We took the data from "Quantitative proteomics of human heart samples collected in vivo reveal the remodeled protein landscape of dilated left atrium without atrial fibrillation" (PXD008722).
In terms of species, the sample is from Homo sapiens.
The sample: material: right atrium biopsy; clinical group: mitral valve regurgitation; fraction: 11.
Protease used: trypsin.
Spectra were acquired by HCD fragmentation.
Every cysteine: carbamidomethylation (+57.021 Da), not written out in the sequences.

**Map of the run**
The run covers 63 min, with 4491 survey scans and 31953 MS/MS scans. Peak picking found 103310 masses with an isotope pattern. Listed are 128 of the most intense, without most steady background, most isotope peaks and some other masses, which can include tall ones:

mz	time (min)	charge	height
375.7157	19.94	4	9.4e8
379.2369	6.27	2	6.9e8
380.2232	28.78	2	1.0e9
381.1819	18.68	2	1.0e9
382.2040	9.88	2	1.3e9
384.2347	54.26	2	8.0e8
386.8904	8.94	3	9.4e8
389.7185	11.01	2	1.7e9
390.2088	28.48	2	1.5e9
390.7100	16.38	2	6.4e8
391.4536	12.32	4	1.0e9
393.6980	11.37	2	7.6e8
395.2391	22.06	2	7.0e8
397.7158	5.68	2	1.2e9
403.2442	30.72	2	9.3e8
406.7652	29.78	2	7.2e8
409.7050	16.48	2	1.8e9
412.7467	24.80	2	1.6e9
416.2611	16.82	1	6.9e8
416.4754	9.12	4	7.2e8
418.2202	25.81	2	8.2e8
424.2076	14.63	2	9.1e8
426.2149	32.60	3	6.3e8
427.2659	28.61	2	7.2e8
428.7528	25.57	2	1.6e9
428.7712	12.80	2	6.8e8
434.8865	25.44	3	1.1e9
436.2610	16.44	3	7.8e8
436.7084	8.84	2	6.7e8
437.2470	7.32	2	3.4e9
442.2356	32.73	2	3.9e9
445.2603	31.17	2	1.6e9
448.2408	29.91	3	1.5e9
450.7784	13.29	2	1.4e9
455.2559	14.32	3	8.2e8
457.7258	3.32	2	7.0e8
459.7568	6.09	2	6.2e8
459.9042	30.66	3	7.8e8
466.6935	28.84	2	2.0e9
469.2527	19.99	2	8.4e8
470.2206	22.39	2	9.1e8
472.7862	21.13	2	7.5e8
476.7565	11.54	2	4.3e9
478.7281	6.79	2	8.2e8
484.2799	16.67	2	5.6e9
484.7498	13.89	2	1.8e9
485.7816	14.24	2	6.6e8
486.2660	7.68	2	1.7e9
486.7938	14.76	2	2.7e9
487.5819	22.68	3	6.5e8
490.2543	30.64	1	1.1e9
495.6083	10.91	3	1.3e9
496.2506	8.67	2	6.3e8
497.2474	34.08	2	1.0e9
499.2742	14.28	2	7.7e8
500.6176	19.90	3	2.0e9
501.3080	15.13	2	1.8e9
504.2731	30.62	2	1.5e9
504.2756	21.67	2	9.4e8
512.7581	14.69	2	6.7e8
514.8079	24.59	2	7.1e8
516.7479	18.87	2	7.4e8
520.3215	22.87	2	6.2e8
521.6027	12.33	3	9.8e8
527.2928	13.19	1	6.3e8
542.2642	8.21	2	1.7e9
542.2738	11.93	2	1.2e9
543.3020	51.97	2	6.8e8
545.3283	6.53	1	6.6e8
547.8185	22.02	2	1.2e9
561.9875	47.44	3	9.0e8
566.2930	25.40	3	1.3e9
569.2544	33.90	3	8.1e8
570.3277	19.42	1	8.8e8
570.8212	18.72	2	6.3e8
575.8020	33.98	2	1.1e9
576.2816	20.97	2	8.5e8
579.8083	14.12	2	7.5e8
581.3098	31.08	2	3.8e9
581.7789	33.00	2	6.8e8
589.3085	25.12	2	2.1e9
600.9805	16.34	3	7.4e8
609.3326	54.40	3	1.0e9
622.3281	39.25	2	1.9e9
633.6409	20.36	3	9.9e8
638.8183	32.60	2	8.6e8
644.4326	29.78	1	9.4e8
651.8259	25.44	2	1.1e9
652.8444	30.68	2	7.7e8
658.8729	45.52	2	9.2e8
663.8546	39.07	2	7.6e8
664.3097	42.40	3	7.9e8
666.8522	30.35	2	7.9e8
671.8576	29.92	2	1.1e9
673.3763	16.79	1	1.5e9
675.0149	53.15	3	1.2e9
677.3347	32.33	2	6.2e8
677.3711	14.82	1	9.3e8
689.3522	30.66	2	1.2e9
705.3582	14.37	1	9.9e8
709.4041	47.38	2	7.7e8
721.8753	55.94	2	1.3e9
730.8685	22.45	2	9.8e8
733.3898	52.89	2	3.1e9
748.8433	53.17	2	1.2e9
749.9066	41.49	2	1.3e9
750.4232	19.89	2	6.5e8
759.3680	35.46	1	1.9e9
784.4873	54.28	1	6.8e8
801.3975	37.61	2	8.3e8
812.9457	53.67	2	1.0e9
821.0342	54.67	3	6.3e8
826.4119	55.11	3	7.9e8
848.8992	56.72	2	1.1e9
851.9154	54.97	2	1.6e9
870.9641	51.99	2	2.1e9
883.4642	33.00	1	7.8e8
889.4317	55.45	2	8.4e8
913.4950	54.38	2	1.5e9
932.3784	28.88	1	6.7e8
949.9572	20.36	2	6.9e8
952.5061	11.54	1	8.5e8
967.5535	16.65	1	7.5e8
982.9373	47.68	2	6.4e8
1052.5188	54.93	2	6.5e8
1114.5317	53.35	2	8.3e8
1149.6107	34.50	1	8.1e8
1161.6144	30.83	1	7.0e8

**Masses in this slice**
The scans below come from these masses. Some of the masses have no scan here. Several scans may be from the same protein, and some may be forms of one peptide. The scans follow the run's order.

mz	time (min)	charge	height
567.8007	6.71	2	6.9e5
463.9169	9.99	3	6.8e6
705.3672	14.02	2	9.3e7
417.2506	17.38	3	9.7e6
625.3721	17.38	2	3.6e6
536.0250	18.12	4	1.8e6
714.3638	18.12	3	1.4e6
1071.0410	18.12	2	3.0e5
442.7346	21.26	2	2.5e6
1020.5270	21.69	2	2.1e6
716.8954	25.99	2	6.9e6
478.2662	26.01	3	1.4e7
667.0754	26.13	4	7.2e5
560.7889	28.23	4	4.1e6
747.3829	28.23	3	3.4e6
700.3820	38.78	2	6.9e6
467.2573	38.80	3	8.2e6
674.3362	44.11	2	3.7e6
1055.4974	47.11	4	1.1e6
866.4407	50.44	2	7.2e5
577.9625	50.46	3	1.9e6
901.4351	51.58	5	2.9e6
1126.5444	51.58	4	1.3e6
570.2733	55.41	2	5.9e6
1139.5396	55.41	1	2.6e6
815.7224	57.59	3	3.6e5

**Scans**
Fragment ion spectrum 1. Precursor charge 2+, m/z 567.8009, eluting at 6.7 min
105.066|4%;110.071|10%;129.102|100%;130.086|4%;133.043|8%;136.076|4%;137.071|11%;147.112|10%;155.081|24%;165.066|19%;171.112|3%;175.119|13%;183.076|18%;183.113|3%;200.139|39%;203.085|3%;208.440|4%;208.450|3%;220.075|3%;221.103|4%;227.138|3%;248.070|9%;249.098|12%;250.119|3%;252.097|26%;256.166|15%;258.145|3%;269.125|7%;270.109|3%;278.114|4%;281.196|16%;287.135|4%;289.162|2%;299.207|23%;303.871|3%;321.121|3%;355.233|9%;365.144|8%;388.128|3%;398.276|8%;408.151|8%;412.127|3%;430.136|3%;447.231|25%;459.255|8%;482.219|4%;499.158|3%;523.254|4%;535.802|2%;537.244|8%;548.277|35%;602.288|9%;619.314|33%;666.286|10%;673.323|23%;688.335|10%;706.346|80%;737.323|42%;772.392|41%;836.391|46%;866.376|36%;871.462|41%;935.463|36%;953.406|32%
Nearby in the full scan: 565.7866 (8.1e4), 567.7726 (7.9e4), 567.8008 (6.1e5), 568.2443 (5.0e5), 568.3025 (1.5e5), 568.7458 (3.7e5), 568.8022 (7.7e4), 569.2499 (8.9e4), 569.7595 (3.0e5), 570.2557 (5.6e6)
Suggested sequence: AKVVAEQM[+15.9949]SR
Conf.: 0.99
Fragment assignments:
105.066|4% (unassigned);110.071|10% (unassigned);129.102|100% (unassigned);130.086|4% (unassigned);133.043|8% (unassigned);136.076|4% (unassigned);137.071|11% (unassigned);147.112|10% (unassigned);155.081|24% (unassigned);165.066|19% (unassigned);171.112|3% (unassigned);175.119|13% (y1);183.076|18% (unassigned);183.113|3% (b2-NH3);200.139|39% (b2);203.085|3% (unassigned);208.440|4% (unassigned);208.450|3% (unassigned);220.075|3% (unassigned);221.103|4% (unassigned);227.138|3% (unassigned);248.070|9% (unassigned);249.098|12% (unassigned);250.119|3% (unassigned);252.097|26% (unassigned);256.166|15% (unassigned);258.145|3% (unassigned);269.125|7% (unassigned);270.109|3% (unassigned);278.114|4% (unassigned);281.196|16% (b3-H2O);287.135|4% (unassigned);289.162|2% (unassigned);299.207|23% (b3);303.871|3% (unassigned);321.121|3% (unassigned);355.233|9% (unassigned);365.144|8% (unassigned);388.128|3% (unassigned);398.276|8% (b4);408.151|8% (unassigned);412.127|3% (unassigned);430.136|3% (unassigned);447.231|25% (unassigned);459.255|8% (unassigned);482.219|4% (unassigned);499.158|3% (unassigned);523.254|4% (unassigned);535.802|2% (precursor-CH4SO²⁺);537.244|8% (y4);548.277|35% (unassigned);602.288|9% (y5-CH4SO);619.314|33% (unassigned);666.286|10% (y5);673.323|23% (y6-CH4SO);688.335|10% (unassigned);706.346|80% (unassigned);737.323|42% (y6);772.392|41% (y7-CH4SO);836.391|46% (y7);866.376|36% (unassigned);871.462|41% (y8-CH4SO);935.463|36% (y8);953.406|32% (unassigned)

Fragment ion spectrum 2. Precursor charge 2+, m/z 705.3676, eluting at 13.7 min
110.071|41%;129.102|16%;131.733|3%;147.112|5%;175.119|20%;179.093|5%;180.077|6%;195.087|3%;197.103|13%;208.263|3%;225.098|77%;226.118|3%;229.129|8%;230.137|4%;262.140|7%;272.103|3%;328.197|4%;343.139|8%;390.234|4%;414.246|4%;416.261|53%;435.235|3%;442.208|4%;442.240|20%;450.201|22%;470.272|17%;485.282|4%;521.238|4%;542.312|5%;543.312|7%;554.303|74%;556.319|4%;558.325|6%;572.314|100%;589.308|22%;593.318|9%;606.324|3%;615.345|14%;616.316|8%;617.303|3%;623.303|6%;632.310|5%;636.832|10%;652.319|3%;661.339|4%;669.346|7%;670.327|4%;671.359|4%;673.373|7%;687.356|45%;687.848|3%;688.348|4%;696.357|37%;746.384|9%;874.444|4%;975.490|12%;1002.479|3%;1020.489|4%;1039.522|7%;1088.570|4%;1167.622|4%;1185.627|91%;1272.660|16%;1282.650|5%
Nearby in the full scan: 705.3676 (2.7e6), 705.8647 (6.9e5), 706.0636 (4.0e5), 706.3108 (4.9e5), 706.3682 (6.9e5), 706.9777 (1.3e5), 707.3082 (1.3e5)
Suggested sequence: HSPLTQMGPAKDK
Conf.: 0.90
Fragment assignments:
110.071|41% (immonium H);129.102|16% (y1-H2O);131.733|3% (unassigned);147.112|5% (y1);175.119|20% (unassigned);179.093|5% (unassigned);180.077|6% (unassigned);195.087|3% (unassigned);197.103|13% (a2);208.263|3% (unassigned);225.098|77% (b2);226.118|3% (internal GPA);229.129|8% (unassigned);230.137|4% (unassigned);262.140|7% (y2);272.103|3% (unassigned);328.197|4% (unassigned);343.139|8% (unassigned);390.234|4% (y3);414.246|4% (unassigned);416.261|53% (unassigned);435.235|3% (b4);442.208|4% (unassigned);442.240|20% (unassigned);450.201|22% (unassigned);470.272|17% (unassigned);485.282|4% (unassigned);521.238|4% (unassigned);542.312|5% (unassigned);543.312|7% (unassigned);554.303|74% (unassigned);556.319|4% (unassigned);558.325|6% (y5);572.314|100% (unassigned);589.308|22% (unassigned);593.318|9% (y11²⁺);606.324|3% (unassigned);615.345|14% (y6);616.316|8% (unassigned);617.303|3% (unassigned);623.303|6% (b12-H2O²⁺);632.310|5% (b12²⁺);636.832|10% (y12²⁺);652.319|3% (unassigned);661.339|4% (unassigned);669.346|7% (unassigned);670.327|4% (unassigned);671.359|4% (unassigned);673.373|7% (unassigned);687.356|45% (unassigned);687.848|3% (unassigned);688.348|4% (unassigned);696.357|37% (precursor-H2O²⁺);746.384|9% (y7);874.444|4% (y8);975.490|12% (y9);1002.479|3% (b10-H2O);1020.489|4% (b10);1039.522|7% (unassigned);1088.570|4% (y10);1167.622|4% (y11-H2O);1185.627|91% (y11);1272.660|16% (y12);1282.650|5% (unassigned)

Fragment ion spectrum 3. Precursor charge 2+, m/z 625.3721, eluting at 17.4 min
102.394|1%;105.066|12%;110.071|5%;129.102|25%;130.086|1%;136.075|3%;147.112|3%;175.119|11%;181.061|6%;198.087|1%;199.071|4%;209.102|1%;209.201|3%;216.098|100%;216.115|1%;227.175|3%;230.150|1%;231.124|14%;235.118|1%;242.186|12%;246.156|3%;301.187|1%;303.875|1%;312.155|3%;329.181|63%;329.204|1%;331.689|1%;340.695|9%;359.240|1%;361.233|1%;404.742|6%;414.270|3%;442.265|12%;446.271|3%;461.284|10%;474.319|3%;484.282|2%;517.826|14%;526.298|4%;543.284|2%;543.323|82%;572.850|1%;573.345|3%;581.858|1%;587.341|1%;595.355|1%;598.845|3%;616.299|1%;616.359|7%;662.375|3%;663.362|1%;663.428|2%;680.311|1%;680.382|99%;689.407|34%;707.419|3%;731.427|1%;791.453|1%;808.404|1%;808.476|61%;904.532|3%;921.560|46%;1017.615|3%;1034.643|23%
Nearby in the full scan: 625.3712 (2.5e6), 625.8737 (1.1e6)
Suggested sequence: SQILKHPSLAR
Conf.: 0.99
Fragment assignments:
102.394|1% (unassigned);105.066|12% (unassigned);110.071|5% (immonium H);129.102|25% (unassigned);130.086|1% (unassigned);136.075|3% (unassigned);147.112|3% (unassigned);175.119|11% (y1);181.061|6% (unassigned);198.087|1% (b2-H2O);199.071|4% (b2-NH3);209.102|1% (unassigned);209.201|3% (unassigned);216.098|100% (b2);216.115|1% (unassigned);227.175|3% (internal IL);230.150|1% (unassigned);231.124|14% (unassigned);235.118|1% (internal HP);242.186|12% (internal LK);246.156|3% (y2);301.187|1% (a3);303.875|1% (unassigned);312.155|3% (b3-NH3);329.181|63% (b3);329.204|1% (unassigned);331.689|1% (y6-H2O²⁺);340.695|9% (y6²⁺);359.240|1% (y3);361.233|1% (unassigned);404.742|6% (y7²⁺);414.270|3% (a4);442.265|12% (b4);446.271|3% (y4);461.284|10% (y8²⁺);474.319|3% (unassigned);484.282|2% (unassigned);517.826|14% (y9²⁺);526.298|4% (y5-NH3);543.284|2% (unassigned);543.323|82% (y5);572.850|1% (y10-H2O²⁺);573.345|3% (y10-NH3²⁺);581.858|1% (y10²⁺);587.341|1% (unassigned);595.355|1% (unassigned);598.845|3% (unassigned);616.299|1% (unassigned);616.359|7% (unassigned);662.375|3% (y6-H2O);663.362|1% (y6-NH3);663.428|2% (unassigned);680.311|1% (unassigned);680.382|99% (y6);689.407|34% (b6-H2O);707.419|3% (b6);731.427|1% (unassigned);791.453|1% (y7-NH3);808.404|1% (unassigned);808.476|61% (y7);904.532|3% (y8-NH3);921.560|46% (y8);1017.615|3% (y9-NH3);1034.643|23% (y9)

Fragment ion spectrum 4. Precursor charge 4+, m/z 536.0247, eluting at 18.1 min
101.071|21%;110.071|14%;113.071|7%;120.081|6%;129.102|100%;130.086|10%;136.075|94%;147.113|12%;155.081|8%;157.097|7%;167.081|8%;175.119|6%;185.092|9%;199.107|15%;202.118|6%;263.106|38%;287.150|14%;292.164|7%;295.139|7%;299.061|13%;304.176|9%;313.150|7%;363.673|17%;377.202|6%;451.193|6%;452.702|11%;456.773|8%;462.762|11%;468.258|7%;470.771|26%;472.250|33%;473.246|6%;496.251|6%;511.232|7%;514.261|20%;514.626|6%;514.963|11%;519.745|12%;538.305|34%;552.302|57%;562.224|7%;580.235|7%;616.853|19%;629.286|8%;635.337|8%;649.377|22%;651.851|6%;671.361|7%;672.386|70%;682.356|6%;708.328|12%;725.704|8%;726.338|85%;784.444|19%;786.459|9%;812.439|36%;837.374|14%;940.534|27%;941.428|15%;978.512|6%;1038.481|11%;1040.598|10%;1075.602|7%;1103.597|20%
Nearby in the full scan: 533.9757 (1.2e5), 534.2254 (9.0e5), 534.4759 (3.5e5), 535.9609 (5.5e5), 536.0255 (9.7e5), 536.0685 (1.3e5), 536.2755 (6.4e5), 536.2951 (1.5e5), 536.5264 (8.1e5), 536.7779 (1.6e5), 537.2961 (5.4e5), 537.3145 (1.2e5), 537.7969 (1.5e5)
Suggested sequence: YKGIRPAPGYPSQPDHTEK
Conf.: 0.99
Fragment assignments:
101.071|21% (immonium Q);110.071|14% (immonium H);113.071|7% (unassigned);120.081|6% (unassigned);129.102|100% (y1-H2O);130.086|10% (y1-NH3);136.075|94% (immonium Y);147.113|12% (y1);155.081|8% (internal PG);157.097|7% (internal PS-CO);167.081|8% (internal PS-H2O);175.119|6% (unassigned);185.092|9% (internal PS);199.107|15% (unassigned);202.118|6% (unassigned);263.106|38% (unassigned);287.150|14% (unassigned);292.164|7% (b2);295.139|7% (internal PSQ-H2O);299.061|13% (unassigned);304.176|9% (unassigned);313.150|7% (internal PSQ);363.673|17% (y6²⁺);377.202|6% (y3);451.193|6% (internal PDHT);452.702|11% (unassigned);456.773|8% (unassigned);462.762|11% (unassigned);468.258|7% (unassigned);470.771|26% (b9²⁺);472.250|33% (unassigned);473.246|6% (unassigned);496.251|6% (y4-H2O);511.232|7% (y9-NH3²⁺);514.261|20% (y4);514.626|6% (unassigned);514.963|11% (unassigned);519.745|12% (y9²⁺);538.305|34% (unassigned);552.302|57% (b10²⁺);562.224|7% (unassigned);580.235|7% (internal PDHTE);616.853|19% (unassigned);629.286|8% (y5);635.337|8% (b12-H2O²⁺);649.377|22% (unassigned);651.851|6% (unassigned);671.361|7% (unassigned);672.386|70% (unassigned);682.356|6% (unassigned);708.328|12% (y6-H2O);725.704|8% (unassigned);726.338|85% (y6);784.444|19% (unassigned);786.459|9% (b7);812.439|36% (unassigned);837.374|14% (y7-NH3);940.534|27% (b9);941.428|15% (y8);978.512|6% (unassigned);1038.481|11% (y9);1040.598|10% (unassigned);1075.602|7% (a10);1103.597|20% (b10)

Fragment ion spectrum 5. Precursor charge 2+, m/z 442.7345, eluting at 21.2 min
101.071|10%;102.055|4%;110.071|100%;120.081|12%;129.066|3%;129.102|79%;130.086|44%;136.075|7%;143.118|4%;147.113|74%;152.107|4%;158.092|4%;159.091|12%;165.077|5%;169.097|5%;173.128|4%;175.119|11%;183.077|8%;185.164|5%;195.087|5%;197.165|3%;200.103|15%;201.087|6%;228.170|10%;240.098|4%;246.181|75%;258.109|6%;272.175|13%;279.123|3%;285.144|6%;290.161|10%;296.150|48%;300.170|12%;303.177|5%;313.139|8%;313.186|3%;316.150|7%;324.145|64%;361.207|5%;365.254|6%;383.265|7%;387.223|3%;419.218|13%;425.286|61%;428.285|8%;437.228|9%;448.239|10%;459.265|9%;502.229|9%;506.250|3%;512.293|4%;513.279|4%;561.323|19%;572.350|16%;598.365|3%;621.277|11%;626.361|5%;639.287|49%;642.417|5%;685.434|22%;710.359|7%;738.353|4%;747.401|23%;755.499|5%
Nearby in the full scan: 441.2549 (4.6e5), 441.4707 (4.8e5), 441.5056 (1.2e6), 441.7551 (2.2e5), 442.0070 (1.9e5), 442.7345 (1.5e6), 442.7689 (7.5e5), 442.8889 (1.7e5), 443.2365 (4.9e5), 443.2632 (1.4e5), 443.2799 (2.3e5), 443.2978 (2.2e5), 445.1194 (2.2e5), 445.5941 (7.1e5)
Suggested sequence: HWLSDVK
Conf.: 0.99
Fragment assignments:
101.071|10% (unassigned);102.055|4% (unassigned);110.071|100% (immonium H);120.081|12% (unassigned);129.066|3% (unassigned);129.102|79% (y1-H2O);130.086|44% (y1-NH3);136.075|7% (unassigned);143.118|4% (unassigned);147.113|74% (y1);152.107|4% (unassigned);158.092|4% (unassigned);159.091|12% (immonium W);165.077|5% (unassigned);169.097|5% (unassigned);173.128|4% (unassigned);175.119|11% (unassigned);183.077|8% (unassigned);185.164|5% (unassigned);195.087|5% (unassigned);197.165|3% (unassigned);200.103|15% (unassigned);201.087|6% (unassigned);228.170|10% (y2-H2O);240.098|4% (unassigned);246.181|75% (y2);258.109|6% (unassigned);272.175|13% (internal WL-CO);279.123|3% (unassigned);285.144|6% (unassigned);290.161|10% (unassigned);296.150|48% (a2);300.170|12% (internal WL);303.177|5% (unassigned);313.139|8% (unassigned);313.186|3% (unassigned);316.150|7% (internal LSD);324.145|64% (b2);361.207|5% (y3);365.254|6% (unassigned);383.265|7% (unassigned);387.223|3% (unassigned);419.218|13% (b3-H2O);425.286|61% (unassigned);428.285|8% (unassigned);437.228|9% (b3);448.239|10% (y4);459.265|9% (unassigned);502.229|9% (internal WLSD);506.250|3% (b4-H2O);512.293|4% (unassigned);513.279|4% (unassigned);561.323|19% (y5);572.350|16% (unassigned);598.365|3% (unassigned);621.277|11% (b5-H2O);626.361|5% (unassigned);639.287|49% (b5);642.417|5% (unassigned);685.434|22% (unassigned);710.359|7% (a6);738.353|4% (b6);747.401|23% (y6);755.499|5% (unassigned)
Probable second peptide in the scan: AQLLVQGR (2+), giving 175.119 y1, 200.103 b2, 313.186 b3, 459.265 y4, 572.350 y5, 685.434 y6

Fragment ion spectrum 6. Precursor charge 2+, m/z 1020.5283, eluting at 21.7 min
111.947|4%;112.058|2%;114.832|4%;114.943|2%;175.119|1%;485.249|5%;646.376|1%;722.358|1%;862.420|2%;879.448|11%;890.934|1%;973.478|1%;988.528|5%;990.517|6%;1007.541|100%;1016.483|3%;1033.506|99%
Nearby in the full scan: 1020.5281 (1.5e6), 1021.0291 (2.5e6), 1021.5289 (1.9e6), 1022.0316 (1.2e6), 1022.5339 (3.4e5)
Suggested sequence: TVQQHQM[+15.9949]VNQALKEEIK
Conf.: 0.60
Other contenders: none of these (0.40)
Fragment assignments:
111.947|4% (unassigned);112.058|2% (unassigned);114.832|4% (unassigned);114.943|2% (unassigned);175.119|1% (unassigned);485.249|5% (unassigned);646.376|1% (y5);722.358|1% (b6);862.420|2% (unassigned);879.448|11% (unassigned);890.934|1% (b15²⁺);973.478|1% (unassigned);988.528|5% (precursor-CH4SO²⁺);990.517|6% (unassigned);1007.541|100% (unassigned);1016.483|3% (unassigned);1033.506|99% (unassigned)

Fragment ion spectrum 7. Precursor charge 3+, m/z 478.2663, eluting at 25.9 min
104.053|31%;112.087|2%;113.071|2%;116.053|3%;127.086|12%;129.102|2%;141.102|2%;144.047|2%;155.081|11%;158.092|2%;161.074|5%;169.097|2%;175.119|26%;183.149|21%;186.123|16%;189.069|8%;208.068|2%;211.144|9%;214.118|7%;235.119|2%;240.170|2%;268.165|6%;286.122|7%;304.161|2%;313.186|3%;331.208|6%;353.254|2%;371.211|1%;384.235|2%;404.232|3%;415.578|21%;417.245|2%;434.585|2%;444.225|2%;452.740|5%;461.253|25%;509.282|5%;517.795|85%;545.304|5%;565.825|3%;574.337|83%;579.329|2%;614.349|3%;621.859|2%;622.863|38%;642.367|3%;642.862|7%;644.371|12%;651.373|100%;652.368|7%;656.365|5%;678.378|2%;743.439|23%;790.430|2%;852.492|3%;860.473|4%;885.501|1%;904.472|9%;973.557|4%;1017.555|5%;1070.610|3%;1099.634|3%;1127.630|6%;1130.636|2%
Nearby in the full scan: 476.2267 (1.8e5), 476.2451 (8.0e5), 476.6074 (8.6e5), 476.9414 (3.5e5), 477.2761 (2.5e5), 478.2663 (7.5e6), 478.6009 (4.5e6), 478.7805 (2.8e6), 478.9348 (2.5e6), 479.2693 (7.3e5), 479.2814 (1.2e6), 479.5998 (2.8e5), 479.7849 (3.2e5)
Suggested sequence: MGPLINRPHLER
Conf.: 0.99
Fragment assignments:
104.053|31% (immonium M);112.087|2% (immonium R-NH3);113.071|2% (unassigned);116.053|3% (unassigned);127.086|12% (internal GP-CO);129.102|2% (unassigned);141.102|2% (unassigned);144.047|2% (unassigned);155.081|11% (internal GP);158.092|2% (y1-NH3);161.074|5% (a2);169.097|2% (unassigned);175.119|26% (y1);183.149|21% (internal PL-CO);186.123|16% (unassigned);189.069|8% (b2);208.068|2% (unassigned);211.144|9% (internal PL);214.118|7% (unassigned);235.119|2% (internal PH);240.170|2% (unassigned);268.165|6% (internal GPL);286.122|7% (b3);304.161|2% (y2);313.186|3% (unassigned);331.208|6% (unassigned);353.254|2% (unassigned);371.211|1% (unassigned);384.235|2% (internal INR);404.232|3% (y6²⁺);415.578|21% (y10³⁺);417.245|2% (y3);434.585|2% (y11³⁺);444.225|2% (unassigned);452.740|5% (y7-NH3²⁺);461.253|25% (y7²⁺);509.282|5% (y8-NH3²⁺);517.795|85% (y8²⁺);545.304|5% (unassigned);565.825|3% (y9-NH3²⁺);574.337|83% (y9²⁺);579.329|2% (unassigned);614.349|3% (y10-NH3²⁺);621.859|2% (unassigned);622.863|38% (y10²⁺);642.367|3% (y11-H2O²⁺);642.862|7% (y11-NH3²⁺);644.371|12% (unassigned);651.373|100% (y11²⁺);652.368|7% (unassigned);656.365|5% (unassigned);678.378|2% (unassigned);743.439|23% (unassigned);790.430|2% (y6-NH3);852.492|3% (unassigned);860.473|4% (unassigned);885.501|1% (unassigned);904.472|9% (y7-NH3);973.557|4% (unassigned);1017.555|5% (y8-NH3);1070.610|3% (unassigned);1099.634|3% (unassigned);1127.630|6% (unassigned);1130.636|2% (y9-NH3)
Probable second peptide in the scan: NVVVVDGVR (2+), giving 214.118 b2, 313.186 b3, 331.208 y3, 545.304 y5, 644.371 y6, 743.439 y7

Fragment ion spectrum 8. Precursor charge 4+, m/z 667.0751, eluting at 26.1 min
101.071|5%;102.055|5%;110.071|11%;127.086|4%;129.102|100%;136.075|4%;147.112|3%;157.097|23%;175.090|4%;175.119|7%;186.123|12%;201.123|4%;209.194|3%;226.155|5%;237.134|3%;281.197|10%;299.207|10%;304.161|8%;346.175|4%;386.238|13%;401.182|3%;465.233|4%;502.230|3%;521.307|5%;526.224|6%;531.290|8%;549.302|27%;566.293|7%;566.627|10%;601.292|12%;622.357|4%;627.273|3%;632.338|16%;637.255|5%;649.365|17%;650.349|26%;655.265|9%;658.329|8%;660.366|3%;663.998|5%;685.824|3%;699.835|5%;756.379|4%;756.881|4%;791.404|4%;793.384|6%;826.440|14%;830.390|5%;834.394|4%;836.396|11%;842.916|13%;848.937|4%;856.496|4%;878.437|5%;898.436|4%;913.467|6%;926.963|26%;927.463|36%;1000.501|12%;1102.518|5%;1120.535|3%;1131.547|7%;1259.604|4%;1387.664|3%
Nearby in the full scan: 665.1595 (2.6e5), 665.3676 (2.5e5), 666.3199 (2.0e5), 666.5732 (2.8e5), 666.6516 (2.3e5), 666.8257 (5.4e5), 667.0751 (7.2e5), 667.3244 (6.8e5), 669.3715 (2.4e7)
Suggested sequence: GVESSDVHPAPTVQQMSSPKPAEER via the M+2 peak
Conf.: 0.99
Fragment assignments:
101.071|5% (immonium Q);102.055|5% (immonium E);110.071|11% (immonium H);127.086|4% (unassigned);129.102|100% (a2);136.075|4% (unassigned);147.112|3% (unassigned);157.097|23% (b2);175.090|4% (unassigned);175.119|7% (y1);186.123|12% (unassigned);201.123|4% (internal TV);209.194|3% (unassigned);226.155|5% (internal PK);237.134|3% (internal VH);281.197|10% (unassigned);299.207|10% (unassigned);304.161|8% (y2);346.175|4% (unassigned);386.238|13% (unassigned);401.182|3% (unassigned);465.233|4% (unassigned);502.230|3% (unassigned);521.307|5% (unassigned);526.224|6% (unassigned);531.290|8% (unassigned);549.302|27% (unassigned);566.293|7% (unassigned);566.627|10% (unassigned);601.292|12% (y5);622.357|4% (unassigned);627.273|3% (unassigned);632.338|16% (unassigned);637.255|5% (unassigned);649.365|17% (unassigned);650.349|26% (unassigned);655.265|9% (unassigned);658.329|8% (unassigned);660.366|3% (unassigned);663.998|5% (y18³⁺);685.824|3% (y12-NH3²⁺);699.835|5% (unassigned);756.379|4% (unassigned);756.881|4% (unassigned);791.404|4% (unassigned);793.384|6% (y22³⁺);826.440|14% (y7);830.390|5% (b24³⁺);834.394|4% (unassigned);836.396|11% (y23³⁺);842.916|13% (y15²⁺);848.937|4% (unassigned);856.496|4% (unassigned);878.437|5% (y16²⁺);898.436|4% (unassigned);913.467|6% (y8);926.963|26% (y17²⁺);927.463|36% (y17²⁺ M+1);1000.501|12% (y9);1102.518|5% (unassigned);1120.535|3% (unassigned);1131.547|7% (y10);1259.604|4% (y11);1387.664|3% (y12)

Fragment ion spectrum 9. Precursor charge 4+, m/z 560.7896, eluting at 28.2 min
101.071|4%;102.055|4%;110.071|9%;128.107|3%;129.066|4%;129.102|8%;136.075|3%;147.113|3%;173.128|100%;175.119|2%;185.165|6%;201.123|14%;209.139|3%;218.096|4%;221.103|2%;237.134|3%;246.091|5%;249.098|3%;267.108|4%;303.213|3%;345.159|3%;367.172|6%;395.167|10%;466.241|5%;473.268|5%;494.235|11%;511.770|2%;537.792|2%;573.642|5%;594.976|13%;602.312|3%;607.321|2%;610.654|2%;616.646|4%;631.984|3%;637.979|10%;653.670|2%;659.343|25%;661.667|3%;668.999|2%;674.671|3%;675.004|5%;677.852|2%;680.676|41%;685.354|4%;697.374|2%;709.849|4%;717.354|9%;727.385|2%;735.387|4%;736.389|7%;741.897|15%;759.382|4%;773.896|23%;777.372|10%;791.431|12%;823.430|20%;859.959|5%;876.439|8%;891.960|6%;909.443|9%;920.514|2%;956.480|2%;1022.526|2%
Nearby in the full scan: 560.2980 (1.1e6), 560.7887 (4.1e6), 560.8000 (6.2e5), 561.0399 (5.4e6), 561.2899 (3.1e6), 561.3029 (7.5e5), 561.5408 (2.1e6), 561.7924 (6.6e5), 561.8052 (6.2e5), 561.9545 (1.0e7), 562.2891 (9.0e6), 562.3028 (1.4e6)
Suggested sequence: SLGAEHVITEEELRRPEM[+15.9949]K
Conf.: 0.99
Fragment assignments:
101.071|4% (internal GA-CO);102.055|4% (immonium E);110.071|9% (immonium H);128.107|3% (unassigned);129.066|4% (internal GA);129.102|8% (y1-H2O);136.075|3% (unassigned);147.113|3% (y1);173.128|100% (a2);175.119|2% (unassigned);185.165|6% (unassigned);201.123|14% (b2);209.139|3% (internal HV-CO);218.096|4% (unassigned);221.103|2% (unassigned);237.134|3% (internal HV);246.091|5% (unassigned);249.098|3% (internal EH-H2O);267.108|4% (internal EH);303.213|3% (unassigned);345.159|3% (unassigned);367.172|6% (unassigned);395.167|10% (internal GAEH);466.241|5% (unassigned);473.268|5% (y7²⁺);494.235|11% (unassigned);511.770|2% (unassigned);537.792|2% (y8²⁺);573.642|5% (unassigned);594.976|13% (y14³⁺);602.312|3% (y9²⁺);607.321|2% (unassigned);610.654|2% (unassigned);616.646|4% (unassigned);631.984|3% (unassigned);637.979|10% (unassigned);653.670|2% (unassigned);659.343|25% (unassigned);661.667|3% (y16³⁺);668.999|2% (unassigned);674.671|3% (unassigned);675.004|5% (unassigned);677.852|2% (unassigned);680.676|41% (y17³⁺);685.354|4% (y11-CH4SO²⁺);697.374|2% (unassigned);709.849|4% (unassigned);717.354|9% (y11²⁺);727.385|2% (unassigned);735.387|4% (unassigned);736.389|7% (unassigned);741.897|15% (y12-CH4SO²⁺);759.382|4% (unassigned);773.896|23% (y12²⁺);777.372|10% (unassigned);791.431|12% (y13-CH4SO²⁺);823.430|20% (y13²⁺);859.959|5% (y14-CH4SO²⁺);876.439|8% (unassigned);891.960|6% (y14²⁺);909.443|9% (unassigned);920.514|2% (unassigned);956.480|2% (y15²⁺);1022.526|2% (unassigned)

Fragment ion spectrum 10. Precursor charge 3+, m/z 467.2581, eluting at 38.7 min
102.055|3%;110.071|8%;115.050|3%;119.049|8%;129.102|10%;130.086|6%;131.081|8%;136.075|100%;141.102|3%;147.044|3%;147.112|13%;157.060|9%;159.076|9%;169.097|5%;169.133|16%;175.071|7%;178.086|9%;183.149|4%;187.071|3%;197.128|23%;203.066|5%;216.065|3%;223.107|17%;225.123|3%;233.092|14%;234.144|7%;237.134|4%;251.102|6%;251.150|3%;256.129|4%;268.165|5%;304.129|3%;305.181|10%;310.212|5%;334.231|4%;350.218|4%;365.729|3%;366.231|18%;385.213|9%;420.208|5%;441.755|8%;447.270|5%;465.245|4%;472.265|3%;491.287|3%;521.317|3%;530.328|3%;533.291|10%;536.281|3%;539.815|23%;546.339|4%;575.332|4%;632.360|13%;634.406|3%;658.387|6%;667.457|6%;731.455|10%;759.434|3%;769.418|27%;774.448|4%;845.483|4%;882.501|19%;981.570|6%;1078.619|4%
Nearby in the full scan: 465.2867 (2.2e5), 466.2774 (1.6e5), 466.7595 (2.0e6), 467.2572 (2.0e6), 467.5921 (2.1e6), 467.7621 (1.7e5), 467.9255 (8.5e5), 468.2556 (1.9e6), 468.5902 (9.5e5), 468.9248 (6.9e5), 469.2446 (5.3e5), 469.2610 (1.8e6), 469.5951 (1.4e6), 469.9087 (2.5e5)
Suggested sequence: YSAPVIHVLDASK
Conf.: 0.99
Fragment assignments:
102.055|3% (unassigned);110.071|8% (immonium H);115.050|3% (unassigned);119.049|8% (unassigned);129.102|10% (y1-H2O);130.086|6% (y1-NH3);131.081|8% (internal SA-CO);136.075|100% (immonium Y);141.102|3% (internal AP-CO);147.044|3% (unassigned);147.112|13% (y1);157.060|9% (unassigned);159.076|9% (internal SA);169.097|5% (internal AP);169.133|16% (internal PV-CO);175.071|7% (unassigned);178.086|9% (unassigned);183.149|4% (unassigned);187.071|3% (internal DA);197.128|23% (internal PV);203.066|5% (unassigned);216.065|3% (unassigned);223.107|17% (a2);225.123|3% (unassigned);233.092|14% (b2-H2O);234.144|7% (y2);237.134|4% (internal HV);251.102|6% (b2);251.150|3% (internal IH);256.129|4% (internal SAP);268.165|5% (internal APV);304.129|3% (b3-H2O);305.181|10% (y3);310.212|5% (internal PVI);334.231|4% (unassigned);350.218|4% (internal VIH);365.729|3% (unassigned);366.231|18% (unassigned);385.213|9% (y7²⁺);420.208|5% (y4);441.755|8% (y8²⁺);447.270|5% (internal PVIH);465.245|4% (internal HVLD);472.265|3% (unassigned);491.287|3% (y9²⁺);521.317|3% (unassigned);530.328|3% (unassigned);533.291|10% (y5);536.281|3% (unassigned);539.815|23% (y10²⁺);546.339|4% (internal PVIHV);575.332|4% (y11²⁺);632.360|13% (y6);634.406|3% (unassigned);658.387|6% (unassigned);667.457|6% (unassigned);731.455|10% (unassigned);759.434|3% (unassigned);769.418|27% (y7);774.448|4% (unassigned);845.483|4% (unassigned);882.501|19% (y8);981.570|6% (y9);1078.619|4% (y10)

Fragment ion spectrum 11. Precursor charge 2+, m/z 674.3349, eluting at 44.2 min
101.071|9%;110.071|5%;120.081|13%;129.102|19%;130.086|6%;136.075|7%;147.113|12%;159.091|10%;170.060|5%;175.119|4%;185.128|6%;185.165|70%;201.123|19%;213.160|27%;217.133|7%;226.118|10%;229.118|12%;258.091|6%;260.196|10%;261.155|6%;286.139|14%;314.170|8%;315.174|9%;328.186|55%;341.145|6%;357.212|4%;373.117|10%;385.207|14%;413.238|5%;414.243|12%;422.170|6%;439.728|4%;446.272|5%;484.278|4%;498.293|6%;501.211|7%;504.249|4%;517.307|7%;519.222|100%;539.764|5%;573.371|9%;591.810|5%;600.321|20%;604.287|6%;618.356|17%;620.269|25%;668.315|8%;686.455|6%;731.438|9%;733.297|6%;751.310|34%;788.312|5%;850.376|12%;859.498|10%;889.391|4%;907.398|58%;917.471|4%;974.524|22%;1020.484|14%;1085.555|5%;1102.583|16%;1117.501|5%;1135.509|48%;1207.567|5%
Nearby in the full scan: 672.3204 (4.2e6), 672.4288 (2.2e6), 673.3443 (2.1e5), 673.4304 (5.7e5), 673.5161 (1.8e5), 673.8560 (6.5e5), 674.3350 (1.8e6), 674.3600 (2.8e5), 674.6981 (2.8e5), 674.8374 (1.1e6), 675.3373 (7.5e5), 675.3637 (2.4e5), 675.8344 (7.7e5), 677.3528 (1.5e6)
Suggested sequence: VIDLGVMTPCDK
Conf.: 0.99
Fragment assignments:
101.071|9% (unassigned);110.071|5% (unassigned);120.081|13% (unassigned);129.102|19% (y1-H2O);130.086|6% (y1-NH3);136.075|7% (unassigned);147.113|12% (y1);159.091|10% (unassigned);170.060|5% (unassigned);175.119|4% (unassigned);185.128|6% (unassigned);185.165|70% (a2);201.123|19% (unassigned);213.160|27% (b2);217.133|7% (unassigned);226.118|10% (unassigned);229.118|12% (unassigned);258.091|6% (internal PC);260.196|10% (unassigned);261.155|6% (unassigned);286.139|14% (internal DLG);314.170|8% (unassigned);315.174|9% (unassigned);328.186|55% (b3);341.145|6% (unassigned);357.212|4% (unassigned);373.117|10% (internal PCD);385.207|14% (internal DLGV);413.238|5% (unassigned);414.243|12% (unassigned);422.170|6% (y3);439.728|4% (unassigned);446.272|5% (unassigned);484.278|4% (unassigned);498.293|6% (b5);501.211|7% (y4-H2O);504.249|4% (unassigned);517.307|7% (unassigned);519.222|100% (y4);539.764|5% (unassigned);573.371|9% (unassigned);591.810|5% (unassigned);600.321|20% (unassigned);604.287|6% (unassigned);618.356|17% (unassigned);620.269|25% (y5);668.315|8% (unassigned);686.455|6% (unassigned);731.438|9% (unassigned);733.297|6% (y6-H2O);751.310|34% (y6);788.312|5% (unassigned);850.376|12% (y7);859.498|10% (unassigned);889.391|4% (y8-H2O);907.398|58% (y8);917.471|4% (unassigned);974.524|22% (unassigned);1020.484|14% (y9);1085.555|5% (unassigned);1102.583|16% (unassigned);1117.501|5% (y10-H2O);1135.509|48% (y10);1207.567|5% (unassigned)
Probable second peptide in the scan: DLQHRLDEAEQLALKGGK (3+), giving 229.118 b2, 261.155 y3, 573.371 y6, 686.455 y7, 1207.567 b10

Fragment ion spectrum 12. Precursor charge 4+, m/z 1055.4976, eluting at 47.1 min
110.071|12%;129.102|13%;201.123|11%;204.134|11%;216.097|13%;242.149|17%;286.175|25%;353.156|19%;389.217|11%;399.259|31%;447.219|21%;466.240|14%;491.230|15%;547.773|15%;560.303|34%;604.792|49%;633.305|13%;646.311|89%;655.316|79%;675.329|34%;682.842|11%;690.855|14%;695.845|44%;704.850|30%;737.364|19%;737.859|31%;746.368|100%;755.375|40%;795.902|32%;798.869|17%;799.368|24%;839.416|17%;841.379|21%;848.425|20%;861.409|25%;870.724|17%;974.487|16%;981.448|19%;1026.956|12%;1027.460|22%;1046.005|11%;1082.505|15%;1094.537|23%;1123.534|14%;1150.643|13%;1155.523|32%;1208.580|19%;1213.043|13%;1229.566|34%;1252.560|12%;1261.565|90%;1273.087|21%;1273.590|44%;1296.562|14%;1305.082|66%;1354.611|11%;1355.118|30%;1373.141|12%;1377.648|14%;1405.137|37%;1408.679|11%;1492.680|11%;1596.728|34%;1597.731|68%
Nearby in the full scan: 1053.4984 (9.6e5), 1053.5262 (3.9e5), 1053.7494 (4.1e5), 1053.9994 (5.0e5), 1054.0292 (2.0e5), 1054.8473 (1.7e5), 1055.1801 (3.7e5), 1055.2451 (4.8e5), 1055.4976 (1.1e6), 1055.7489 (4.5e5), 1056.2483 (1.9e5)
Suggested sequence: TNHIGHTGYLNTVTVSPDGSLCASGGKDGQAM[+15.9949]LWDLNEGK via the M+2 peak
Conf.: 0.99
Fragment assignments:
110.071|12% (immonium H);129.102|13% (y1-H2O);201.123|11% (internal TV);204.134|11% (y2);216.097|13% (b2);242.149|17% (unassigned);286.175|25% (unassigned);353.156|19% (b3);389.217|11% (unassigned);399.259|31% (unassigned);447.219|21% (y4);466.240|14% (b4);491.230|15% (b9²⁺);547.773|15% (b10²⁺);560.303|34% (y5);604.792|49% (b11²⁺);633.305|13% (unassigned);646.311|89% (b12-H2O²⁺);655.316|79% (b12²⁺);675.329|34% (y6);682.842|11% (unassigned);690.855|14% (unassigned);695.845|44% (b13-H2O²⁺);704.850|30% (b13²⁺);737.364|19% (unassigned);737.859|31% (unassigned);746.368|100% (b14-H2O²⁺);755.375|40% (b14²⁺);795.902|32% (b15-H2O²⁺);798.869|17% (unassigned);799.368|24% (unassigned);839.416|17% (b16-H2O²⁺);841.379|21% (y24³⁺);848.425|20% (b16²⁺);861.409|25% (y7);870.724|17% (unassigned);974.487|16% (y8);981.448|19% (b9);1026.956|12% (y19²⁺);1027.460|22% (y19²⁺ M+1);1046.005|11% (unassigned);1082.505|15% (unassigned);1094.537|23% (b10);1123.534|14% (unassigned);1150.643|13% (unassigned);1155.523|32% (y22²⁺);1208.580|19% (b11);1213.043|13% (y23²⁺);1229.566|34% (y24-CH4SO²⁺);1252.560|12% (y24-H2O²⁺);1261.565|90% (y24²⁺);1273.087|21% (y25-CH4SO²⁺);1273.590|44% (y25-CH4SO²⁺ M+1);1296.562|14% (y25-NH3²⁺);1305.082|66% (y25²⁺);1354.611|11% (y26²⁺);1355.118|30% (y26²⁺ M+1);1373.141|12% (y27-CH4SO²⁺);1377.648|14% (y12);1405.137|37% (y27²⁺);1408.679|11% (unassigned);1492.680|11% (y13);1596.728|34% (unassigned);1597.731|68% (unassigned)

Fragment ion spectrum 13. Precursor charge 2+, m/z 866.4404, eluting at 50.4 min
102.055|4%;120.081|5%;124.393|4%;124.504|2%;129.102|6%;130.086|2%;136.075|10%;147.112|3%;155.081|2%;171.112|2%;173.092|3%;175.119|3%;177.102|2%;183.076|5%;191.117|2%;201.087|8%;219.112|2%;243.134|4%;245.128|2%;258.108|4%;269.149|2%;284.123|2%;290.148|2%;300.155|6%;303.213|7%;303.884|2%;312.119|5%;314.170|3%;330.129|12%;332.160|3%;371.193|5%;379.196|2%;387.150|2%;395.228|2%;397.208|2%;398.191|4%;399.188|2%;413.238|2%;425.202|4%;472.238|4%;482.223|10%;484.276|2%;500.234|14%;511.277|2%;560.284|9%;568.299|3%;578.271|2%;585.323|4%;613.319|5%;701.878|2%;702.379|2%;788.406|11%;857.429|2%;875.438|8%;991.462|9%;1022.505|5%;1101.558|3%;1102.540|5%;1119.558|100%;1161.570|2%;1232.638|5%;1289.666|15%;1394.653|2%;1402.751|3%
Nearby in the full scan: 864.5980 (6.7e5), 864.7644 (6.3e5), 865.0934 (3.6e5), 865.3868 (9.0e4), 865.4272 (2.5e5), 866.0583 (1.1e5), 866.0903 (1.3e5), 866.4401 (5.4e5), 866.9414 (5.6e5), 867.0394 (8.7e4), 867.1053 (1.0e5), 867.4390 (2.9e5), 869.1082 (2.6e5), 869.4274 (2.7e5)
Suggested sequence: EAELGLPFSPLCDRK
Conf.: 0.99
Fragment assignments:
102.055|4% (a1);120.081|5% (immonium F);124.393|4% (unassigned);124.504|2% (unassigned);129.102|6% (y1-H2O);130.086|2% (y1-NH3);136.075|10% (unassigned);147.112|3% (y1);155.081|2% (unassigned);171.112|2% (internal LG);173.092|3% (a2);175.119|3% (unassigned);177.102|2% (unassigned);183.076|5% (b2-H2O);191.117|2% (unassigned);201.087|8% (b2);219.112|2% (unassigned);243.134|4% (internal EL);245.128|2% (internal PF);258.108|4% (unassigned);269.149|2% (unassigned);284.123|2% (unassigned);290.148|2% (unassigned);300.155|6% (internal ELG);303.213|7% (y2);303.884|2% (unassigned);312.119|5% (b3-H2O);314.170|3% (internal AEL);330.129|12% (b3);332.160|3% (internal PFS);371.193|5% (internal AELG);379.196|2% (unassigned);387.150|2% (unassigned);395.228|2% (unassigned);397.208|2% (unassigned);398.191|4% (unassigned);399.188|2% (unassigned);413.238|2% (internal ELGL);425.202|4% (b4-H2O);472.238|4% (a5);482.223|10% (b5-H2O);484.276|2% (unassigned);500.234|14% (b5);511.277|2% (unassigned);560.284|9% (y9²⁺);568.299|3% (unassigned);578.271|2% (y4);585.323|4% (a6);613.319|5% (b6);701.878|2% (y12²⁺);702.379|2% (y12²⁺ M+1);788.406|11% (y6);857.429|2% (unassigned);875.438|8% (y7);991.462|9% (unassigned);1022.505|5% (y8);1101.558|3% (y9-H2O);1102.540|5% (y9-NH3);1119.558|100% (y9);1161.570|2% (unassigned);1232.638|5% (y10);1289.666|15% (y11);1394.653|2% (unassigned);1402.751|3% (y12)

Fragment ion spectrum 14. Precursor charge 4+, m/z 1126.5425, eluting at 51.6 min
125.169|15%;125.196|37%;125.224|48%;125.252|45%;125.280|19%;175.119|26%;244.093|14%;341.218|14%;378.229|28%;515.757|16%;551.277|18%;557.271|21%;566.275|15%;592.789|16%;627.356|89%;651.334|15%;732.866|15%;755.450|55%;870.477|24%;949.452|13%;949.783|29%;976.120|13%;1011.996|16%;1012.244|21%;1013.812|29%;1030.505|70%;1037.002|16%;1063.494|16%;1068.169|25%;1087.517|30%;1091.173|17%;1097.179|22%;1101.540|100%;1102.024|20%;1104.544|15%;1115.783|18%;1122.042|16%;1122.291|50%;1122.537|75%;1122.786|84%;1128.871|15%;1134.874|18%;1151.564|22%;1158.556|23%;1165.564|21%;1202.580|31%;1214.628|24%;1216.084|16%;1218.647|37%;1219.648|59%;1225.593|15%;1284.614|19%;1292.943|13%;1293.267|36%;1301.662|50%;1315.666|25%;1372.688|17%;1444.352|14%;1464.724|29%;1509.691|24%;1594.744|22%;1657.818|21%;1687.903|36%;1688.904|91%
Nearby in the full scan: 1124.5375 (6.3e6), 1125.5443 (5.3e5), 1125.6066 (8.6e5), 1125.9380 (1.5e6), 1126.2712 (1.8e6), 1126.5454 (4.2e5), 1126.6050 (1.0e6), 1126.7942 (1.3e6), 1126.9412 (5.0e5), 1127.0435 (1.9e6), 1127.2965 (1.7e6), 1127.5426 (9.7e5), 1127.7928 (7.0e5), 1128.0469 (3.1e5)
Suggested sequence: ALCDRDVTVTAIGIGDMFHEKHESENLYSIACDKPQQVR
Conf.: 0.99
Fragment assignments:
125.169|15% (unassigned);125.196|37% (unassigned);125.224|48% (unassigned);125.252|45% (unassigned);125.280|19% (unassigned);175.119|26% (y1);244.093|14% (internal EN);341.218|14% (internal IGIG);378.229|28% (y6²⁺);515.757|16% (b9²⁺);551.277|18% (y9²⁺);557.271|21% (b10-H2O²⁺);566.275|15% (b10²⁺);592.789|16% (b11-H2O²⁺);627.356|89% (y5);651.334|15% (y11²⁺);732.866|15% (y12²⁺);755.450|55% (y6);870.477|24% (y7);949.452|13% (y23³⁺);949.783|29% (y23³⁺ M+1);976.120|13% (b26³⁺);1011.996|16% (unassigned);1012.244|21% (unassigned);1013.812|29% (b27³⁺);1030.505|70% (b9);1037.002|16% (b19²⁺);1063.494|16% (y27³⁺);1068.169|25% (b28³⁺);1087.517|30% (y18²⁺);1091.173|17% (unassigned);1097.179|22% (b29³⁺);1101.540|100% (y9);1102.024|20% (unassigned);1104.544|15% (unassigned);1115.783|18% (unassigned);1122.042|16% (precursor-H2O⁴⁺);1122.291|50% (precursor-NH3⁴⁺);1122.537|75% (precursor-NH3⁴⁺ M+1);1122.786|84% (precursor-NH3⁴⁺ M+2);1128.871|15% (unassigned);1134.874|18% (b30³⁺);1151.564|22% (y19²⁺);1158.556|23% (b31³⁺);1165.564|21% (b21²⁺);1202.580|31% (b11);1214.628|24% (y10);1216.084|16% (y20²⁺);1218.647|37% (unassigned);1219.648|59% (unassigned);1225.593|15% (unassigned);1284.614|19% (y21²⁺);1292.943|13% (b34³⁺);1293.267|36% (b34³⁺ M+1);1301.662|50% (y11);1315.666|25% (b12);1372.688|17% (b13);1444.352|14% (unassigned);1464.724|29% (y12);1509.691|24% (y25²⁺);1594.744|22% (y27²⁺);1657.818|21% (b16);1687.903|36% (unassigned);1688.904|91% (unassigned)

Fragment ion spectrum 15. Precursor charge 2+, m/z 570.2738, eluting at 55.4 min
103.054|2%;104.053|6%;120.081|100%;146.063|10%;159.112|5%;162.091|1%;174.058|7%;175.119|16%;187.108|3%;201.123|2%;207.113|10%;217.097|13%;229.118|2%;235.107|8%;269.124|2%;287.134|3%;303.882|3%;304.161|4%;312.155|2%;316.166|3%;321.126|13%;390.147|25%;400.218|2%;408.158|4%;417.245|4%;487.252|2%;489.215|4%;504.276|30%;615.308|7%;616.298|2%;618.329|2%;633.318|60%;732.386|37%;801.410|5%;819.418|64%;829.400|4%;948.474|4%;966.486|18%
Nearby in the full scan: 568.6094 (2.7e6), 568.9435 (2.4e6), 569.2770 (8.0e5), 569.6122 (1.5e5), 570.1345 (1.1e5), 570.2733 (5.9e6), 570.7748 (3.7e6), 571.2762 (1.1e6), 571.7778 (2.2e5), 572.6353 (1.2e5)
Suggested sequence: [+42.0106]-MFSVESLER
Conf.: 0.99
Fragment assignments:
103.054|2% (unassigned);104.053|6% (immonium M);120.081|100% (immonium F);146.063|10% (a1);159.112|5% (internal SV-CO);162.091|1% (unassigned);174.058|7% (b1);175.119|16% (y1);187.108|3% (internal SV);201.123|2% (internal SL);207.113|10% (internal FS-CO);217.097|13% (internal FS-H2O);229.118|2% (internal VE);235.107|8% (internal FS);269.124|2% (unassigned);287.134|3% (y2-NH3);303.882|3% (unassigned);304.161|4% (y2);312.155|2% (unassigned);316.166|3% (unassigned);321.126|13% (b2);390.147|25% (b3-H2O);400.218|2% (y3-NH3);408.158|4% (b3);417.245|4% (y3);487.252|2% (y4-NH3);489.215|4% (b4-H2O);504.276|30% (y4);615.308|7% (y5-H2O);616.298|2% (y5-NH3);618.329|2% (unassigned);633.318|60% (y5);732.386|37% (y6);801.410|5% (y7-H2O);819.418|64% (y7);829.400|4% (unassigned);948.474|4% (y8-H2O);966.486|18% (y8)

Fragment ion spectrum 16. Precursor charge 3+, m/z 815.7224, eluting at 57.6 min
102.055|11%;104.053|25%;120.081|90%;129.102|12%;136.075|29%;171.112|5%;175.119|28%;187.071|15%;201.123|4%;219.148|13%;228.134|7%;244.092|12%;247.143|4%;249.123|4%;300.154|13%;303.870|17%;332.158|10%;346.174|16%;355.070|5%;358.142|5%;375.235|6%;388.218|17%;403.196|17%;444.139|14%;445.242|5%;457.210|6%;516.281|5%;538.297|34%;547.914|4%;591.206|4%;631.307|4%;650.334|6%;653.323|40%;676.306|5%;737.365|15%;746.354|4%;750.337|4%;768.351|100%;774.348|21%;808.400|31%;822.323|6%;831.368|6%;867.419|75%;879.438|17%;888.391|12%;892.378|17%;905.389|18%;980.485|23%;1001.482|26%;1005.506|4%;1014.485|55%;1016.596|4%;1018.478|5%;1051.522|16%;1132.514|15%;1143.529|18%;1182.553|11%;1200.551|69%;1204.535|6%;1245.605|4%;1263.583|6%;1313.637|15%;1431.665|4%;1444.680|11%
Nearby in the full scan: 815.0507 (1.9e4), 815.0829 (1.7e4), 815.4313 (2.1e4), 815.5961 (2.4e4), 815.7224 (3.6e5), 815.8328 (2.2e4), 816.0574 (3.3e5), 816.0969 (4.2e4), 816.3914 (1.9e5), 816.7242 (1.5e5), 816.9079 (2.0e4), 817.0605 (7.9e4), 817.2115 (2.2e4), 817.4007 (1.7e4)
Suggested sequence: AGVPMEVM[+15.9949]GLMLGEFVDDYTVR
Conf.: 0.60
Other contenders: AGVPM[+15.9949]EVMGLMLGEFVDDYTVR (0.40)
Fragment assignments for the leading candidate:
102.055|11% (immonium E);104.053|25% (immonium M);120.081|90% (immonium F);129.102|12% (unassigned);136.075|29% (immonium Y);171.112|5% (internal GL);175.119|28% (y1);187.071|15% (internal GE);201.123|4% (internal TV);219.148|13% (internal FV-CO);228.134|7% (b3);244.092|12% (unassigned);247.143|4% (internal FV);249.123|4% (unassigned);300.154|13% (internal LGE);303.870|17% (unassigned);332.158|10% (unassigned);346.174|16% (unassigned);355.070|5% (unassigned);358.142|5% (internal PME);375.235|6% (y3);388.218|17% (unassigned);403.196|17% (unassigned);444.139|14% (unassigned);445.242|5% (unassigned);457.210|6% (internal VPME);516.281|5% (unassigned);538.297|34% (y4);547.914|4% (unassigned);591.206|4% (unassigned);631.307|4% (unassigned);650.334|6% (unassigned);653.323|40% (y5);676.306|5% (unassigned);737.365|15% (unassigned);746.354|4% (unassigned);750.337|4% (y6-H2O);768.351|100% (y6);774.348|21% (unassigned);808.400|31% (unassigned);822.323|6% (unassigned);831.368|6% (b8);867.419|75% (y7);879.438|17% (unassigned);888.391|12% (b9);892.378|17% (unassigned);905.389|18% (unassigned);980.485|23% (unassigned);1001.482|26% (b10);1005.506|4% (unassigned);1014.485|55% (y8);1016.596|4% (unassigned);1018.478|5% (unassigned);1051.522|16% (unassigned);1132.514|15% (b11);1143.529|18% (y9);1182.553|11% (unassigned);1200.551|69% (y10);1204.535|6% (unassigned);1245.605|4% (b12);1263.583|6% (unassigned);1313.637|15% (y11);1431.665|4% (b14);1444.680|11% (y12)

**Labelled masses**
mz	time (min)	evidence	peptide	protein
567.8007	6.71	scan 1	AKVVAEQM[+15.9949]SR	MACF1
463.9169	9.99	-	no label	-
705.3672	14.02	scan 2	HSPLTQMGPAKDK	MRPS28
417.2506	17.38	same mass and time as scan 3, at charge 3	SQILKHPSLAR	MRPL37
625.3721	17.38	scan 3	SQILKHPSLAR	MRPL37
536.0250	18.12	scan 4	YKGIRPAPGYPSQPDHTEK	MTR
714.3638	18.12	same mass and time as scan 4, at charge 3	YKGIRPAPGYPSQPDHTEK	MTR
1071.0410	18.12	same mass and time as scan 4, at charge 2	YKGIRPAPGYPSQPDHTEK	MTR
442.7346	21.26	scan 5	HWLSDVK	MACF1
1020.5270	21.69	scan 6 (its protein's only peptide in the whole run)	TVQQHQM[+15.9949]VNQALKEEIK (uncertain)	BOLA3, if the peptide is right (rests on one peptide)
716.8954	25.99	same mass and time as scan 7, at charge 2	MGPLINRPHLER	ALDH9A1
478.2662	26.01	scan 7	MGPLINRPHLER	ALDH9A1
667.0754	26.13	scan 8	GVESSDVHPAPTVQQMSSPKPAEER via the M+2 peak	RBM20
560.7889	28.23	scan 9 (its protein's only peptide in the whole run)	SLGAEHVITEEELRRPEM[+15.9949]K	MECR (rests on one peptide)
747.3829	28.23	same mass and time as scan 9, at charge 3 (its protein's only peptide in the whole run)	SLGAEHVITEEELRRPEM[+15.9949]K	MECR (rests on one peptide)
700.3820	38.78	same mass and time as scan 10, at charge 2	YSAPVIHVLDASK	MTR
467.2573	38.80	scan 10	YSAPVIHVLDASK	MTR
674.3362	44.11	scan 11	VIDLGVMTPCDK	MTR
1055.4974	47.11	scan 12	TNHIGHTGYLNTVTVSPDGSLCASGGKDGQAM[+15.9949]LWDLNEGK via the M+2 peak	RACK1
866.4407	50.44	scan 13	EAELGLPFSPLCDRK	PDE1C (or a close relative)
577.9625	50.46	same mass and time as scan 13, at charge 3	EAELGLPFSPLCDRK	PDE1C (or a close relative)
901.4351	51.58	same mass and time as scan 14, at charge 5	ALCDRDVTVTAIGIGDMFHEKHESENLYSIACDKPQQVR	COL6A2
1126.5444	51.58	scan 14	ALCDRDVTVTAIGIGDMFHEKHESENLYSIACDKPQQVR	COL6A2
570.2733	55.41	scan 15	[+42.0106]-MFSVESLER	HOOK3
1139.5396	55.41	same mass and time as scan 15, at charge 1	[+42.0106]-MFSVESLER	HOOK3
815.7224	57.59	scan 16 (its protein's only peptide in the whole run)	AGVPMEVM[+15.9949]GLMLGEFVDDYTVR (site uncertain)	PSMD14 (rests on one peptide)

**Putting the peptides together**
- Scans 1 and 5: 2 peptides of Microtubule-actin cross-linking factor 1, isoforms 1/2/3/4/5 (MACF1, Q9UPN3). These scans cover residues 1202-1208 and 1224-1233 of its 7388 residues.
- Scans 4, 10 and 11: 3 peptides of Methionine synthase (MTR, Q99707). These scans cover residues 803-814, 876-888 and 1168-1186 of its 1265 residues.